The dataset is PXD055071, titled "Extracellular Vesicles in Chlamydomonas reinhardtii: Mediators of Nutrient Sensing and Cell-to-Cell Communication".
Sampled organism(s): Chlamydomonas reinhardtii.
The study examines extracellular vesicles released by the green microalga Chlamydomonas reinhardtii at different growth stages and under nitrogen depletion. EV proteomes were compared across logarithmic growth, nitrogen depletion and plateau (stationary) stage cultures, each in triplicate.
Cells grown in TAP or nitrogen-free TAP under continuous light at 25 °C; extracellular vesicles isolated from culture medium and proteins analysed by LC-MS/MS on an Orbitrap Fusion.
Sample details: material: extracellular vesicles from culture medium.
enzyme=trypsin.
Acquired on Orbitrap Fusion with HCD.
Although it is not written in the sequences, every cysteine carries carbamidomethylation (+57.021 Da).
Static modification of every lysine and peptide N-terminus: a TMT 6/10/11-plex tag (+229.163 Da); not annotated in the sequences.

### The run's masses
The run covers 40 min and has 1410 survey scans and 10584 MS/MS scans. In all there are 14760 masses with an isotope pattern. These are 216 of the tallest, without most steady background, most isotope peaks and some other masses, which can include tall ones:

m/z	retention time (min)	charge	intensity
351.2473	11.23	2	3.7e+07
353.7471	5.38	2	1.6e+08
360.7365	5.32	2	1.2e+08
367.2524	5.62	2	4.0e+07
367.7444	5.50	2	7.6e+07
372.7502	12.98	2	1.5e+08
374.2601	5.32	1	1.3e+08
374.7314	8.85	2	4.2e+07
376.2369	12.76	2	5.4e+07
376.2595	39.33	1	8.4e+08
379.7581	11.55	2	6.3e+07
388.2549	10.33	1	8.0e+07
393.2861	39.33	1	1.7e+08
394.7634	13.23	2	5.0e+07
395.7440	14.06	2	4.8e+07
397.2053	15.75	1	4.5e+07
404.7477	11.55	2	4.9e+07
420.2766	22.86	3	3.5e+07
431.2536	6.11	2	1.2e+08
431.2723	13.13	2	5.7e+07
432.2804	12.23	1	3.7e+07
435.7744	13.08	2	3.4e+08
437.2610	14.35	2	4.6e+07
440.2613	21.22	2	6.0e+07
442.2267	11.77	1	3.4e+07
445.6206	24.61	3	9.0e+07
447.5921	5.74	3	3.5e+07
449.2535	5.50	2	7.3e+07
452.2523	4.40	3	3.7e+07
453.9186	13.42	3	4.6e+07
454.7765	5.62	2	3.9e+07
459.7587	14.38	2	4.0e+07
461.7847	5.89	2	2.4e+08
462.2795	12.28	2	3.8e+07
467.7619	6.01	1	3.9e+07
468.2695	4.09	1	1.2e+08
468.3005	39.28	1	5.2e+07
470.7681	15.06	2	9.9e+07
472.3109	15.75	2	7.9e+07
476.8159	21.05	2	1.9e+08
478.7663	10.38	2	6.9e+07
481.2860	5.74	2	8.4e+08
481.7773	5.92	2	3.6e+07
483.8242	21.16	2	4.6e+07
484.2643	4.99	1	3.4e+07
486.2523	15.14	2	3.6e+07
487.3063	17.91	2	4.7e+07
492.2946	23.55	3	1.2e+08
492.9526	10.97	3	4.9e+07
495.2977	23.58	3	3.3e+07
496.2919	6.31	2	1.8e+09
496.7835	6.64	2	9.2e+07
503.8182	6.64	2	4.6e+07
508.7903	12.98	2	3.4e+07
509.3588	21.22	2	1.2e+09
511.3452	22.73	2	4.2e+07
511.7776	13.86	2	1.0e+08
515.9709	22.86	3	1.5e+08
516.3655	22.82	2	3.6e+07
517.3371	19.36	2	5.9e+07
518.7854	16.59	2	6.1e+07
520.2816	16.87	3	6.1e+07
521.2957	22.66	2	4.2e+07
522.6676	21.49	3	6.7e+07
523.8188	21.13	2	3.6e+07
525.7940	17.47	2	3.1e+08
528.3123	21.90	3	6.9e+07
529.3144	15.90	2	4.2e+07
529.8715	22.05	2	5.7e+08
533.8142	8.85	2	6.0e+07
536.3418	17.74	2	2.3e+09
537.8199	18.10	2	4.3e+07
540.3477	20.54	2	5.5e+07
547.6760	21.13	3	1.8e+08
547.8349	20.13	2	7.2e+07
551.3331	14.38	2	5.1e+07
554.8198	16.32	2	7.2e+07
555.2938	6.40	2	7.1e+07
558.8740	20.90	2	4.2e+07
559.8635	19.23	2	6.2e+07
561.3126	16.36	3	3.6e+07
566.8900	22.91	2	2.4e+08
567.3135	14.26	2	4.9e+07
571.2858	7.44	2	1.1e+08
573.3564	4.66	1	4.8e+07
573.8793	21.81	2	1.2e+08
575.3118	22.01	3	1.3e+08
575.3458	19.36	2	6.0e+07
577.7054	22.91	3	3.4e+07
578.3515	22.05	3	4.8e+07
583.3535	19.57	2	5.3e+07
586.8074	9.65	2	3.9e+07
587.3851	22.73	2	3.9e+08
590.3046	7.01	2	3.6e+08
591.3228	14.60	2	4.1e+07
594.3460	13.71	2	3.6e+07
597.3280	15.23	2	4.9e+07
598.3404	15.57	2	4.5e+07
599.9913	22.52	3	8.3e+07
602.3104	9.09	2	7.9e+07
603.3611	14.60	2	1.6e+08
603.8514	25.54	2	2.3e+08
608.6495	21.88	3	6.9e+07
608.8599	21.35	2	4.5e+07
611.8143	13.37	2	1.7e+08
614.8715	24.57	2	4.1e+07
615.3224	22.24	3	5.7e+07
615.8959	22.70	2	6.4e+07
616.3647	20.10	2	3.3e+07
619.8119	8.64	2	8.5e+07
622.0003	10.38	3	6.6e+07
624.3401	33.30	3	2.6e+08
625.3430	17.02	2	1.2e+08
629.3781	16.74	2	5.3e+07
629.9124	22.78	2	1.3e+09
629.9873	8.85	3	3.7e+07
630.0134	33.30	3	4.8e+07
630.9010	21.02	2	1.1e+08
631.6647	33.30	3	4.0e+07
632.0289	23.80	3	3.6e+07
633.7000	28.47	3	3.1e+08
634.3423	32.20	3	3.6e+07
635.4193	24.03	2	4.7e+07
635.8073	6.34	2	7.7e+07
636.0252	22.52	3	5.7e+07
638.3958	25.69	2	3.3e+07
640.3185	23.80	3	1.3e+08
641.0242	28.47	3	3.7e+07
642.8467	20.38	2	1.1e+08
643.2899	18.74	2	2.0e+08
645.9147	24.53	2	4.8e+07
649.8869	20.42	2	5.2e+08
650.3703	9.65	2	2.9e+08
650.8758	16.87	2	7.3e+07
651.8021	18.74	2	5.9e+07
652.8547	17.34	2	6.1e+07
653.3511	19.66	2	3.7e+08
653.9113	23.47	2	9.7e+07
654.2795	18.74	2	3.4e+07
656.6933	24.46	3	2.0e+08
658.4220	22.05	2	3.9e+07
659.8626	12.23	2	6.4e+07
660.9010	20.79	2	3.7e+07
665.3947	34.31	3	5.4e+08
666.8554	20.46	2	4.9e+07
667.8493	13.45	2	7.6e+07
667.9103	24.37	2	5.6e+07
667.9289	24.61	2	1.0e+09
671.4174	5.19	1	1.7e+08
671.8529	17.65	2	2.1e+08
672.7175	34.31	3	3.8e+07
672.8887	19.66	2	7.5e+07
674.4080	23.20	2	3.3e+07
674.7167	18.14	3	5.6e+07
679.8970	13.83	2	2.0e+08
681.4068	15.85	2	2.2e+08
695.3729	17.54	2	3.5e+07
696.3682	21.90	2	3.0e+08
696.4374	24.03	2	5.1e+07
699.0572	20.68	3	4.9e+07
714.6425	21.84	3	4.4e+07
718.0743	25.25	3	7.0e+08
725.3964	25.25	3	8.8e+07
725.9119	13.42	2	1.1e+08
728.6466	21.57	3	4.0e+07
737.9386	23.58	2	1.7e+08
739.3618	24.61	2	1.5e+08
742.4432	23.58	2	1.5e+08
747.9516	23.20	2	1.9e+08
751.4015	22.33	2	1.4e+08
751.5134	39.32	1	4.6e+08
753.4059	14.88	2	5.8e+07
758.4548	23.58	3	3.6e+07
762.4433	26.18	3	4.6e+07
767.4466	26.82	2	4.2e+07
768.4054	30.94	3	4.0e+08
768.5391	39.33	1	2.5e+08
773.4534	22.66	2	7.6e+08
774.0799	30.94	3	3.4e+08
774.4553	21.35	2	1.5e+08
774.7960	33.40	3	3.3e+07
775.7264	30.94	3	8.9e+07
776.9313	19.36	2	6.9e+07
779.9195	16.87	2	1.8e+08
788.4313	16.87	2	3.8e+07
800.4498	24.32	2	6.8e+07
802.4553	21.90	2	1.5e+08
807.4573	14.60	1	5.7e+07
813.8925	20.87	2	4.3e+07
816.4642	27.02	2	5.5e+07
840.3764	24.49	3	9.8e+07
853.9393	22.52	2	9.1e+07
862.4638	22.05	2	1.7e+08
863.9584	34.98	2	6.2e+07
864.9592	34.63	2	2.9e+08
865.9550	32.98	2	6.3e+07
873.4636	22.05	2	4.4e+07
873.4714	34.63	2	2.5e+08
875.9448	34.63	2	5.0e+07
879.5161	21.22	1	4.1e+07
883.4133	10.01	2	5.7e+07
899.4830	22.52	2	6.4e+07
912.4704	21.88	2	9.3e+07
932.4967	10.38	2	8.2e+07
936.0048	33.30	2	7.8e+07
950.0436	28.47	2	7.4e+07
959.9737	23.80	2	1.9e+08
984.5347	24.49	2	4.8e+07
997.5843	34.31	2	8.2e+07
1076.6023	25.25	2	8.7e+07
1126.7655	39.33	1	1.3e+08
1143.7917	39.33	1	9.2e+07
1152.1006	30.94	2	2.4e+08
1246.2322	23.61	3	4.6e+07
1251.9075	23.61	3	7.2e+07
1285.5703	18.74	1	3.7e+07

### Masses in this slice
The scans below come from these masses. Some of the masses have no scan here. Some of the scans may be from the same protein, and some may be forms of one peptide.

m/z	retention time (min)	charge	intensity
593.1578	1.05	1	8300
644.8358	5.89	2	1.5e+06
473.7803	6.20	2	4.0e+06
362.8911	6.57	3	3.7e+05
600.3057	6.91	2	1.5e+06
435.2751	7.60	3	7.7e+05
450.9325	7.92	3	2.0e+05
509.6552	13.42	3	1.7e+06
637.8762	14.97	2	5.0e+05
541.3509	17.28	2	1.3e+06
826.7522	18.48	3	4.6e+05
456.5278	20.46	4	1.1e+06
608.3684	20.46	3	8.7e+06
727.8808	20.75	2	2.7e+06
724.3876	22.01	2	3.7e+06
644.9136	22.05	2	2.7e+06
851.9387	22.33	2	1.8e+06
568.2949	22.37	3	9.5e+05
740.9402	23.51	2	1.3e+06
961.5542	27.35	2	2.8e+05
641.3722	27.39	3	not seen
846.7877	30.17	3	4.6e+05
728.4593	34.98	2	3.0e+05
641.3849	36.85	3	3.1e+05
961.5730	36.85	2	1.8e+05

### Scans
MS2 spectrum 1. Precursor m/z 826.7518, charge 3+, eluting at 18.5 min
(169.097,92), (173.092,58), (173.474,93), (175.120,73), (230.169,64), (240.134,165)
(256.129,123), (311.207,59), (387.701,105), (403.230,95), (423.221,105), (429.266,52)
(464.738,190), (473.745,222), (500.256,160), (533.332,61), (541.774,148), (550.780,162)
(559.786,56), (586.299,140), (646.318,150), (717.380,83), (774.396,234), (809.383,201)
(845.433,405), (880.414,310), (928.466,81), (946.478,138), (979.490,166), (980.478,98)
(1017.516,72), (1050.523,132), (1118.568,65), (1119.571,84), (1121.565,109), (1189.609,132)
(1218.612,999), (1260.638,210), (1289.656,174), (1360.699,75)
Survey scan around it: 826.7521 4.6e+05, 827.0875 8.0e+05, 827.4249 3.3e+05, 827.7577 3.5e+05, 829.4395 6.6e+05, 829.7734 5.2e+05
Leading candidate: AGASSGGGATATAAPAAVAYGADVER (near certain, 99%)
Fragment assignments: 1218.61 y12, 845.43 b9, 880.41 y8, 774.40 b8, 1260.64 b14, 809.38 y7, 1289.66 y13, 979.49 y9, 240.13 int(AAP), 500.26 y4-H2O, 646.32 y6, 946.48 b10, 1050.52 y10, 1189.61 b13, 1121.57 y11, 403.23 y3, 169.10 int(AP), 1119.57 b12 13C, 717.38 b7, 928.47 b10-H2O, 1360.70 y14, 175.12 y1, 1017.52 b11, 1118.57 b12, 230.17 intact tag, 173.09 int(AT), 429.27 b3

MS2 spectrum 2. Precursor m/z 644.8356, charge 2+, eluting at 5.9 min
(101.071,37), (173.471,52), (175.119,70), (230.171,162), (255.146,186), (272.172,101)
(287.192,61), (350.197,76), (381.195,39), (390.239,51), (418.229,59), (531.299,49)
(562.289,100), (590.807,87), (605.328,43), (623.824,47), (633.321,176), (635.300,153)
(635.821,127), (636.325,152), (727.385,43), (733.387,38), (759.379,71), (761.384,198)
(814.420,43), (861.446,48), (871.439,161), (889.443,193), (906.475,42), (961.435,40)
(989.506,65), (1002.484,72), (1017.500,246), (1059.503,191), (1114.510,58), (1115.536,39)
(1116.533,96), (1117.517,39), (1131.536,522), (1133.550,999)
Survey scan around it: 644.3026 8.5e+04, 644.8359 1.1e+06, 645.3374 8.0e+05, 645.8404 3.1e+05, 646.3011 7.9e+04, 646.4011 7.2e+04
Leading candidate: GMGSAQQQPR (near certain, 99%)
Fragment assignments: 1017.50 b8, 761.38 b6, 889.44 b7, 255.15 y2-NH3, 633.32 b5, 230.17 intact tag, 871.44 y8, 636.33 precursor-NH3++, 272.17 y2, 562.29 b4, 1002.48 y9, 175.12 y1, 989.51 a8, 287.19 b1, 418.23 b2, 390.24 a2, 861.45 a7, 814.42 y7, 605.33 a5, 727.39 y6, 733.39 a6, 101.07 immonium Q

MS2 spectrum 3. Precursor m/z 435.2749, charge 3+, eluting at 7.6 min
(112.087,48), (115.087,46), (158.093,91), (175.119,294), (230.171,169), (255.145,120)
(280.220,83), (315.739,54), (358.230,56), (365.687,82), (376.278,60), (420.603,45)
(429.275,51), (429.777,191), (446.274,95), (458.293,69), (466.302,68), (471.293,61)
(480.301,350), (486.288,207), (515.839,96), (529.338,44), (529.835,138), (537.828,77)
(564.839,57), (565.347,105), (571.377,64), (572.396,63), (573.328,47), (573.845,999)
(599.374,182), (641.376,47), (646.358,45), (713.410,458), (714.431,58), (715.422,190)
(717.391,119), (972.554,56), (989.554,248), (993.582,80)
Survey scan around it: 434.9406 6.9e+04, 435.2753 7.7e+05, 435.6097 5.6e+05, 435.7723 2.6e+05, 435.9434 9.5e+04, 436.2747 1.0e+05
Leading candidate: KAAETVAR (near certain, 99%)
Fragment assignments: 480.30 b5++, 175.12 y1, 429.78 b4++, 230.17 intact tag, 529.84 b6++, 717.39 y7, 446.27 y4, 158.09 y1-NH3, 471.29 b5-H2O++, 429.28 precursor-H2O+++, 112.09 immonium R-NH3, 646.36 y6

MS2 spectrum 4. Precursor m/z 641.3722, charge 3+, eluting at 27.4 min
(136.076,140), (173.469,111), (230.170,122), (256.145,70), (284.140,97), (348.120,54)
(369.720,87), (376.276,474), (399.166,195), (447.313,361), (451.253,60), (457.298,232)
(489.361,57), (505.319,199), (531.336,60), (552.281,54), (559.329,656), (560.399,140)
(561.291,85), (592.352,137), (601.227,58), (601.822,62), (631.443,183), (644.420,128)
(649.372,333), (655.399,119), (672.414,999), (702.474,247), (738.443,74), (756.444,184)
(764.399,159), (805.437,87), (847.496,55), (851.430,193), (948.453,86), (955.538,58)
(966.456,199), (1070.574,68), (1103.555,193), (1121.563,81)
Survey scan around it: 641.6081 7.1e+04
Leading candidate: AGVPTTYDSVAALAK (near certain, 99%)
Fragment assignments: 376.28 y1, 447.31 y2, 702.47 y5, 457.30 b3, 1103.56 b9-H2O, 756.44 b6, 631.44 y4, 560.40 y3, 136.08 immonium Y, 230.17 intact tag, 655.40 b5, 1121.56 b9, 738.44 b6-H2O

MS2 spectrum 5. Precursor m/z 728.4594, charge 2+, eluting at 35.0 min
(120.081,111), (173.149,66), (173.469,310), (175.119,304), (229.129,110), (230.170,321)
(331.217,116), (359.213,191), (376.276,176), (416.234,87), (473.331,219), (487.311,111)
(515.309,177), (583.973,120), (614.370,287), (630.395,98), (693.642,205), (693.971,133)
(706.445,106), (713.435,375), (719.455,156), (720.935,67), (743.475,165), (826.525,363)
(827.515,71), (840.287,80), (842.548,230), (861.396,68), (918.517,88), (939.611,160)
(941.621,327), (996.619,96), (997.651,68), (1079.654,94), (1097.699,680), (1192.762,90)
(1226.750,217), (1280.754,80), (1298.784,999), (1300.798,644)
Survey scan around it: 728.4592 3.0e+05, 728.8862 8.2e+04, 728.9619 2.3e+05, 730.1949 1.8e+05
Leading candidate: EGVVVLLGTIAR (near certain, 99%)
Fragment assignments: 1097.70 b9, 713.44 b5, 826.53 b6, 941.62 y9, 230.17 intact tag, 175.12 y1, 614.37 b4, 842.55 y8, 359.21 b1, 515.31 b3, 743.48 y7, 939.61 b7, 719.46 precursor-H2O++, 331.22 a1, 487.31 a3, 229.13 y2-NH3, 630.40 y6, 996.62 b8, 1079.65 b9-H2O, 1192.76 b10-H2O, 416.23 b2

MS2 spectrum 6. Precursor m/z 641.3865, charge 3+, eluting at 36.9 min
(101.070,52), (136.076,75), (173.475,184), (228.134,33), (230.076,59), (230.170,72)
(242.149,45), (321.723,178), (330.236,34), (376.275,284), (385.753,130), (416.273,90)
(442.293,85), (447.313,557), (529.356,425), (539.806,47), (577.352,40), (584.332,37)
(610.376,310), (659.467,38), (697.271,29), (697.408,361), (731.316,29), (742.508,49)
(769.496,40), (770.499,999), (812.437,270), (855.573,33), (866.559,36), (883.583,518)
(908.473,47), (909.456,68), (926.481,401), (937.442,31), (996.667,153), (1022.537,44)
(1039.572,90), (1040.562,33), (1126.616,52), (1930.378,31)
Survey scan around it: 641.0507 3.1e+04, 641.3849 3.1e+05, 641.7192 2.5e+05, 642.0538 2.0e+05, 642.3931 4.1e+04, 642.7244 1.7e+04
Leading candidate: SVLLQLLNDSYAK (near certain, 99%)
Fragment assignments: 770.50 b5, 447.31 y2, 883.58 b6, 529.36 b3, 926.48 y6, 697.41 y4, 610.38 y3, 376.28 y1, 812.44 y5, 996.67 b7, 1039.57 y7, 416.27 b2, 136.08 immonium Y, 230.17 intact tag, 909.46 y6-NH3, 230.08 int(ND), 101.07 immonium Q, 742.51 a5, 908.47 y6-H2O, 242.15 int(LQ), 1022.54 y7-NH3, 866.56 b6-NH3, 228.13 int(LN)

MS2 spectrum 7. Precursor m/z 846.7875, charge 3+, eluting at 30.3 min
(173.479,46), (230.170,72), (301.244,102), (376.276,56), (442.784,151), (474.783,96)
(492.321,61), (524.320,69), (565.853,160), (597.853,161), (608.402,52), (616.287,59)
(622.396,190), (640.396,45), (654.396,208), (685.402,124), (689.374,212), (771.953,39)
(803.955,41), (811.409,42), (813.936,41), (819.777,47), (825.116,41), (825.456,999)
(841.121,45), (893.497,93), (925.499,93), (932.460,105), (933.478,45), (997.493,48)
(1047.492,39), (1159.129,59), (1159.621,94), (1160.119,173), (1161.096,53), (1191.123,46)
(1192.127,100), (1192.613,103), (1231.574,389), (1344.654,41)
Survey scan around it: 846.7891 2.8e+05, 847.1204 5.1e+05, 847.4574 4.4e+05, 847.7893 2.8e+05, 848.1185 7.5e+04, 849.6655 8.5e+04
Leading candidate: VM(+15.99)KDVFLPSDQDWLNTR (very likely, 90%)
Fragment assignments: 825.46 precursor-CH4SO+++, 1231.57 y10, 689.37 y5, 654.40 b7++, 597.85 b6++, 932.46 y7, 301.24 a1, 474.78 b4++, 925.50 b12++, 230.17 intact tag, 524.32 b5++, 616.29 y10++, 841.12 precursor-NH3+++, 803.96 b10++, 1344.65 y11, 1047.49 y8

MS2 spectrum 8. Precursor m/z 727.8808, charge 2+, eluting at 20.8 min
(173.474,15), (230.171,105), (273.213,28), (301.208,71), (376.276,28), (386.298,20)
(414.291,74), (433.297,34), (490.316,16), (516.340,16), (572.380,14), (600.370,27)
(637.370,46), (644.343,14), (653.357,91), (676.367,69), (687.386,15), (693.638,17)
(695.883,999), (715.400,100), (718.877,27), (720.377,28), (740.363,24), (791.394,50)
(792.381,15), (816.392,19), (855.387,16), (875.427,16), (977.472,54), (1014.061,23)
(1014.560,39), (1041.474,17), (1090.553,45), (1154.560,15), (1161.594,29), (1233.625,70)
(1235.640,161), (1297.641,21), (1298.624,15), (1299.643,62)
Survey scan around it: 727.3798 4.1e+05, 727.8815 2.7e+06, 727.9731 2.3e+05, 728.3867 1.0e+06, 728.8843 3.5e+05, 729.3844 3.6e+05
Leading candidate: ALWDCM(+15.99)GK (near certain, 99%)
Fragment assignments: 695.88 precursor-CH4SO++, 230.17 intact tag, 715.40 b4, 414.29 b2, 301.21 b1, 676.37 y4-CH4SO, 977.47 y6-CH4SO, 791.39 y5-CH4SO, 1090.55 y7-CH4SO, 433.30 y2, 273.21 a1, 376.28 y1, 718.88 precursor-H2O++, 600.37 b3, 740.36 y4, 386.30 a2, 1041.47 y6, 875.43 b5, 855.39 y5, 1154.56 y7, 572.38 a3

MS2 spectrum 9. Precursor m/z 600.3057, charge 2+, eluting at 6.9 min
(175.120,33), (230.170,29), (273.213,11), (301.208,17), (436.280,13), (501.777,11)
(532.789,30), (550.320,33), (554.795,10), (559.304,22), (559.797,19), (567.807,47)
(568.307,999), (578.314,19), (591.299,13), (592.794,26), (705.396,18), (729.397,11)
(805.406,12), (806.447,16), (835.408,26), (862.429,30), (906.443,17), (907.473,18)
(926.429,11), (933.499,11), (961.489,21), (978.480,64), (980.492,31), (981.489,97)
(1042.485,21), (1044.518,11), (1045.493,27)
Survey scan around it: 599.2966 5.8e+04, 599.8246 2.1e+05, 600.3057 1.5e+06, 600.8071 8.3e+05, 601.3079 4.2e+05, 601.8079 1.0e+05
Leading candidate: AYNM(+15.99)GSGVR (very likely, 90%)
Fragment assignments: 568.31 precursor-CH4SO++, 550.32 a3, 175.12 y1, 862.43 b7-CH4SO, 230.17 intact tag, 835.41 y8-CH4SO, 961.49 b8-CH4SO, 578.31 b3, 301.21 b1, 591.30 precursor-H2O++, 436.28 a2, 805.41 b6-CH4SO, 273.21 a1, 926.43 b7

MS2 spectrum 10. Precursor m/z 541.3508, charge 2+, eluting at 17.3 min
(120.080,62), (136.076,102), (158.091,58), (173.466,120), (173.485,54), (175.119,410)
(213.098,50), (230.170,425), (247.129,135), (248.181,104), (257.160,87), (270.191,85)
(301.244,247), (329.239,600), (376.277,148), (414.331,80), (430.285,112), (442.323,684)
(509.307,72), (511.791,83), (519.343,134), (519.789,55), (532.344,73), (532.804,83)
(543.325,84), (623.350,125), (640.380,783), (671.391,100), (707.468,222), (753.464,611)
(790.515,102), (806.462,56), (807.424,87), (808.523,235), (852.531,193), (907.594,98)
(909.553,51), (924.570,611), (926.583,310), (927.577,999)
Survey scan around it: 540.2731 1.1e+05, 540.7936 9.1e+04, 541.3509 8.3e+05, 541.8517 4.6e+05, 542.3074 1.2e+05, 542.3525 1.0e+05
Leading candidate: VLPPATVR (near certain, 99%)
Fragment assignments: 640.38 y6, 442.32 b2, 753.46 y7, 329.24 b1, 230.17 intact tag, 175.12 y1, 301.24 a1, 808.52 b6, 707.47 b5, 623.35 y6-NH3, 790.52 b6-H2O, 907.59 b7, 257.16 y2-NH3, 543.33 y5, 414.33 a2, 532.34 precursor-H2O++, 158.09 y1-NH3

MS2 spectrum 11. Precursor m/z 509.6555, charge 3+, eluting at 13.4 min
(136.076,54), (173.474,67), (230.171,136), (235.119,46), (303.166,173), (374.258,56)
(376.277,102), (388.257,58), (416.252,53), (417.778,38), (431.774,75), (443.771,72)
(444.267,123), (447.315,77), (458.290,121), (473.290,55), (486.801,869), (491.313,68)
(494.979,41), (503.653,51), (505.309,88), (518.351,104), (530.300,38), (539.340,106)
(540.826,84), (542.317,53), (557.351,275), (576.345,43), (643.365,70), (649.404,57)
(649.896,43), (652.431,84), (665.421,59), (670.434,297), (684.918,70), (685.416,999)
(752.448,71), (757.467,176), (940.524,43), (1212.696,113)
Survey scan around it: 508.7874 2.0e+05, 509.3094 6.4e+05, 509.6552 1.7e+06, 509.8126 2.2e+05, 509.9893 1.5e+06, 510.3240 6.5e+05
Leading candidate: KSTSFAAK (near certain, 99%)
Fragment assignments: 230.17 intact tag, 518.35 y3, 376.28 y1, 505.31 b5++, 540.83 b6++, 447.32 y2, 431.77 b4++, 752.45 y5, 665.42 y4, 388.26 b3++, 503.65 precursor-H2O+++, 940.52 y7, 576.35 b7++

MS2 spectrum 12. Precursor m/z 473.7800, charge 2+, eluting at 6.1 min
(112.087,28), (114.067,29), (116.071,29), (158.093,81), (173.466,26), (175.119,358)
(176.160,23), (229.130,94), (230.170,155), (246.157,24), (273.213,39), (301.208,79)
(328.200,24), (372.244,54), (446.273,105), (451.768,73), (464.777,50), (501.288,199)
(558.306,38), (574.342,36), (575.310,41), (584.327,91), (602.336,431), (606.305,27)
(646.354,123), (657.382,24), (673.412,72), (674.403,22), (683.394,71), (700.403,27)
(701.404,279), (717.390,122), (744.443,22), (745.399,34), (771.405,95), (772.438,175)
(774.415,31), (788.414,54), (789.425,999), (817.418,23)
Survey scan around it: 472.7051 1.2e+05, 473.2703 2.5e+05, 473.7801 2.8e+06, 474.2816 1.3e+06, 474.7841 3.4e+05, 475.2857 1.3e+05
Relative to scan 3, the neutral mass is about 357.26 Da lighter. Shared peaks include that scan's y1, y4 and y6.
Leading candidate: AAETVAR (near certain, 99%)
Fragment assignments: 602.34 b4, 175.12 y1, 701.40 b5, 501.29 b3, 772.44 b6, 230.17 intact tag, 646.35 y6, 446.27 y4, 229.13 y2-NH3, 584.33 b4-H2O, 158.09 y1-NH3, 301.21 b1, 673.41 a5, 683.39 b5-H2O, 372.24 b2, 464.78 precursor-H2O++, 575.31 y5, 273.21 a1, 574.34 a4, 112.09 immonium R-NH3, 246.16 y2, 328.20 y3-NH3, 744.44 a6

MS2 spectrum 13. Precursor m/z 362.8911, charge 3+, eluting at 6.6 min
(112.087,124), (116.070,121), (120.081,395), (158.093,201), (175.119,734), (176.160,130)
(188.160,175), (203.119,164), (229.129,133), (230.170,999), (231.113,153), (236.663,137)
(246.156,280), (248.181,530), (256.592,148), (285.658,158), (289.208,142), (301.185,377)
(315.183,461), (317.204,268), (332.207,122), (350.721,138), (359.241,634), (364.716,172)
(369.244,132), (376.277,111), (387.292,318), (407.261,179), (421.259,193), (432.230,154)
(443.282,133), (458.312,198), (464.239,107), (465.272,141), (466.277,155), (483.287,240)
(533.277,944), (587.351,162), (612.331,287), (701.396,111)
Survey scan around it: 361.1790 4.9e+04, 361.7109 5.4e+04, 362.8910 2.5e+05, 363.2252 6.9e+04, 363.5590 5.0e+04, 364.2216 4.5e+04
Leading candidate: RNEVLAR (near certain, 99%)
Fragment assignments: 230.17 intact tag, 175.12 y1, 359.24 y3, 315.18 b3++, 612.33 b3-NH3, 246.16 y2, 483.29 b2-NH3, 158.09 y1-NH3, 458.31 y4, 421.26 b5++, 364.72 b4++, 587.35 y5, 229.13 y2-NH3, 112.09 immonium R-NH3, 701.40 y6

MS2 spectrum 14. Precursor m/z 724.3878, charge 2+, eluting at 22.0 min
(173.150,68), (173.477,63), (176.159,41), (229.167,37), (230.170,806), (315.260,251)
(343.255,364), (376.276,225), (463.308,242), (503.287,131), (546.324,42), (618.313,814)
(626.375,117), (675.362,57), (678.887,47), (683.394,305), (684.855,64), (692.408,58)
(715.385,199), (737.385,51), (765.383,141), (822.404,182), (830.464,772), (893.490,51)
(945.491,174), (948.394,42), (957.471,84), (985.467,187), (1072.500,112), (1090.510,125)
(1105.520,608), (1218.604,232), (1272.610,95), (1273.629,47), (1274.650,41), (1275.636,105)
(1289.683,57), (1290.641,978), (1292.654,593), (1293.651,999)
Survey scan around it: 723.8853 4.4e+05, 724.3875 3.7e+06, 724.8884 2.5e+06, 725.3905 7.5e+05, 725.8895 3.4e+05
Leading candidate: ICDFGYSK (near certain, 99%)
Fragment assignments: 618.31 b3, 230.17 intact tag, 830.46 y5, 1105.52 y7, 343.26 b1, 683.39 y4, 315.26 a1, 463.31 y2, 376.28 y1, 715.39 precursor-H2O++, 985.47 b6, 822.40 b5, 945.49 y6, 765.38 b4, 503.29 b2, 626.38 y3, 1072.50 b7, 957.47 a6, 737.39 a4

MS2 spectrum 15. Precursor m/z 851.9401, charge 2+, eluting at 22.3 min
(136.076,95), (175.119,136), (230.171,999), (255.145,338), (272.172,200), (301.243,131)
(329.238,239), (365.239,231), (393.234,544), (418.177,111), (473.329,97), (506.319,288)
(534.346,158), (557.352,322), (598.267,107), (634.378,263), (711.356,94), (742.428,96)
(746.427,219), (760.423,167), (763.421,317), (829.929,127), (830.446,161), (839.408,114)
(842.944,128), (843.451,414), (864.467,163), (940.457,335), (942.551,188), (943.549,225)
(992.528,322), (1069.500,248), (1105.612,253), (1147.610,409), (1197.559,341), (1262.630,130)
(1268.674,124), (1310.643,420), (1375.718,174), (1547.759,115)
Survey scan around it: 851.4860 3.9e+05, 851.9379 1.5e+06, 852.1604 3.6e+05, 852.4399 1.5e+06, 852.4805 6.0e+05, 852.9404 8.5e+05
Leading candidate: YLQETQLYM(+31.99)PR (very likely, 90%)
Fragment assignments: 230.17 intact tag, 393.23 b1, 1310.64 y10, 1197.56 y9, 255.15 y2-NH3, 940.46 y7, 992.53 b6, 763.42 b4, 506.32 b2, 634.38 b3, 1105.61 b7, 1069.50 y8, 365.24 a1, 272.17 y2, 864.47 b5, 175.12 y1, 1268.67 b8, 839.41 y6, 418.18 y3-NH3, 598.27 y4, 136.08 immonium Y, 711.36 y5

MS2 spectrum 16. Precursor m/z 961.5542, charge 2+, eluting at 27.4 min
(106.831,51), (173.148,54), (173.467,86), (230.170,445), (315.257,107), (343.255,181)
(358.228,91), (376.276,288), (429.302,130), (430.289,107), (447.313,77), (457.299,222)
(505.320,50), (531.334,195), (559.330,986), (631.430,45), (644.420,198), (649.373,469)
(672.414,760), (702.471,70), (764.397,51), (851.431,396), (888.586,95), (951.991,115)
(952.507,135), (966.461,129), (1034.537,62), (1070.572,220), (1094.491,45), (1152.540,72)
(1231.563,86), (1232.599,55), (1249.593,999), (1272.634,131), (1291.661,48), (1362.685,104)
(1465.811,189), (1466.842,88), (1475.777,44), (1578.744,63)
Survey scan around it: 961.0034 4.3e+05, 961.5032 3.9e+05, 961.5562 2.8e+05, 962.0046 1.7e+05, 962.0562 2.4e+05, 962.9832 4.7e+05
Same neutral mass as scan 4, at another charge and at about the same time. Recurring here: scan 4's b3, y1, y2, y4 and y5.
Leading candidate: AGVPTTYDSVAALAK (near certain, 99%)
Fragment assignments: 230.17 intact tag, 376.28 y1, 457.30 b3, 1465.81 y12, 429.30 a3, 430.29 y2-NH3, 1362.69 b12, 888.59 y7, 358.23 b2, 447.31 y2, 702.47 y5, 1034.54 b8, 1291.66 b11, 631.43 y4, 1475.78 b13

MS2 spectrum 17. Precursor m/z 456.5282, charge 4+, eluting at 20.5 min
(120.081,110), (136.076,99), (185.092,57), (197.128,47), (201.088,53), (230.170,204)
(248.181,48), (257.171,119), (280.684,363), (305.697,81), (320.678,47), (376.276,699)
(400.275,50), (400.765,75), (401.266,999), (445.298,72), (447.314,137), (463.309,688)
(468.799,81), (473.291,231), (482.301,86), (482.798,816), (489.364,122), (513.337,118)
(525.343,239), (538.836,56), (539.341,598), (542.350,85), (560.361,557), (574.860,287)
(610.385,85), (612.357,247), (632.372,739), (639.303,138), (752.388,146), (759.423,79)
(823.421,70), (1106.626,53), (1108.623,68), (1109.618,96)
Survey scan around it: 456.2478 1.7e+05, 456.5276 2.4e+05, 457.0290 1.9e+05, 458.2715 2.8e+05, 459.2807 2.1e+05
Leading candidate: VKDYLADPSK (near certain, 99%)
Fragment assignments: 401.27 b3++, 482.80 b4++, 632.37 b7++, 376.28 y1, 463.31 y2, 539.34 b5++, 560.36 y3, 280.68 y3++, 574.86 b6++, 473.29 int(KD), 230.17 intact tag, 136.08 immonium Y, 542.35 y3-H2O, 445.30 y2-H2O, 185.09 int(PS)

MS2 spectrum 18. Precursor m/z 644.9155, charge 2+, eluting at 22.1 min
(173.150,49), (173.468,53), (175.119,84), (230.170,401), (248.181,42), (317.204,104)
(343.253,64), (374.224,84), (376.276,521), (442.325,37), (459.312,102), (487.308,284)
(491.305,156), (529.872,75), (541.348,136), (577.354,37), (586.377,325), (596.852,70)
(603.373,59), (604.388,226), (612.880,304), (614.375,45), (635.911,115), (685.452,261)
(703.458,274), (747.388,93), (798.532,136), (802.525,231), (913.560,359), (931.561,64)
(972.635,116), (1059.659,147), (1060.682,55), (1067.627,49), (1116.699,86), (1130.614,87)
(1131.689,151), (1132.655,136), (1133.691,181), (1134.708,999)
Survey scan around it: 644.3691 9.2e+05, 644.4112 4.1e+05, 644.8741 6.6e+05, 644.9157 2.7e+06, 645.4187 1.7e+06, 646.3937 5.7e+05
Leading candidate: SGIVVIDK (near certain, 99%)
Fragment assignments: 376.28 y1, 230.17 intact tag, 913.56 b7, 586.38 b4, 487.31 b3, 703.46 y4, 685.45 b5, 802.53 y5, 604.39 y3, 491.31 y2, 798.53 b6, 972.64 y7, 635.91 precursor-H2O++, 317.20 b1, 459.31 a3, 374.22 b2

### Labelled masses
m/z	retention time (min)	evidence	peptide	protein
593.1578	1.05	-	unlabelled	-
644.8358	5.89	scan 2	GMGSAQQQPR	Uncharacterized protein (A0A2K3DP61)
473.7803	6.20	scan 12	AAETVAR	rps11
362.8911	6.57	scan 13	RNEVLAR	TOG domain-containing protein (A0A2K3E5R0)
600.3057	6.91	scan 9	AYNM(+15.99)GSGVR	Glucose-1-phosphate adenylyltransferase (A0A2K3CZF3)
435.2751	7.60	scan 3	KAAETVAR	rps11
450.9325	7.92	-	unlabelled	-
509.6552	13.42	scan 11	KSTSFAAK	rps11
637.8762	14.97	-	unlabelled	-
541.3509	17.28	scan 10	VLPPATVR	Glucose-1-phosphate adenylyltransferase (A0A2K3CZF3)
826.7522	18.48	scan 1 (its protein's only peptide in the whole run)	AGASSGGGATATAAPAAVAYGADVER	Uncharacterized protein (A0A2K3DYT9) (rests on one peptide)
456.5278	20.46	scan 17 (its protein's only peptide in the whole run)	VKDYLADPSK	60S acidic ribosomal protein P0 (A8J5Z0) (rests on one peptide)
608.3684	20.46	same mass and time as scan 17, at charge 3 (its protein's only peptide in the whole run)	VKDYLADPSK	60S acidic ribosomal protein P0 (A8J5Z0) (rests on one peptide)
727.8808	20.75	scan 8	ALWDCM(+15.99)GK	Uncharacterized protein (A0A2K3DP61)
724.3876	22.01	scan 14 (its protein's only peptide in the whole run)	ICDFGYSK	Protein kinase domain-containing protein (A0A2K3D8P8) (rests on one peptide)
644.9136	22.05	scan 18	SGIVVIDK	Glucose-1-phosphate adenylyltransferase (A0A2K3CZF3)
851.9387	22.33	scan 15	YLQETQLYM(+31.99)PR	Uncharacterized protein (A0A2K3DP61)
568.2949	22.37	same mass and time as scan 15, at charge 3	YLQETQLYM(+31.99)PR	Uncharacterized protein (A0A2K3DP61)
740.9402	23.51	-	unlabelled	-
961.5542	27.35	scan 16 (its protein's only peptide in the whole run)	AGVPTTYDSVAALAK	SAP domain-containing protein (A0A0M5MUP5) (rests on one peptide)
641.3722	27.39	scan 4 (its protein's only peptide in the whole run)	AGVPTTYDSVAALAK	SAP domain-containing protein (A0A0M5MUP5) (rests on one peptide)
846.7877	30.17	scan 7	VM(+15.99)KDVFLPSDQDWLNTR	Uncharacterized protein (A0A2K3DP61)
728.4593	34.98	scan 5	EGVVVLLGTIAR	TOG domain-containing protein (A0A2K3E5R0)
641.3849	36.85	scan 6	SVLLQLLNDSYAK	Glucose-1-phosphate adenylyltransferase (A0A2K3CZF3)
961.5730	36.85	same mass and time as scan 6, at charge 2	SVLLQLLNDSYAK	Glucose-1-phosphate adenylyltransferase (A0A2K3CZF3)

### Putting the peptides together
- Scans 2, 7, 8 and 15: 4 peptides of Uncharacterized protein (CHLRE_06g278212v5, A0A2K3DP61). These scans cover residues 609-625, 648-657, 753-763 and 1138-1145 of its 1225 residues.
- Scans 3, 11 and 12: 3 peptides of Small ribosomal subunit protein uS11c (rps11, Q7YKX3). These scans cover residues 58-73 of its 130 residues.
- Scans 5 and 13: 2 peptides of TOG domain-containing protein (CHLRE_01g015600v5, A0A2K3E5R0). These scans cover residues 1314-1325 and 1882-1888 of its 2709 residues.
- Scans 6, 9, 10 and 18: 4 peptides of Glucose-1-phosphate adenylyltransferase (CHLRE_13g567950v5, A0A2K3CZF3). These scans cover residues 146-154, 301-313, 378-385 and 495-502 of its 512 residues.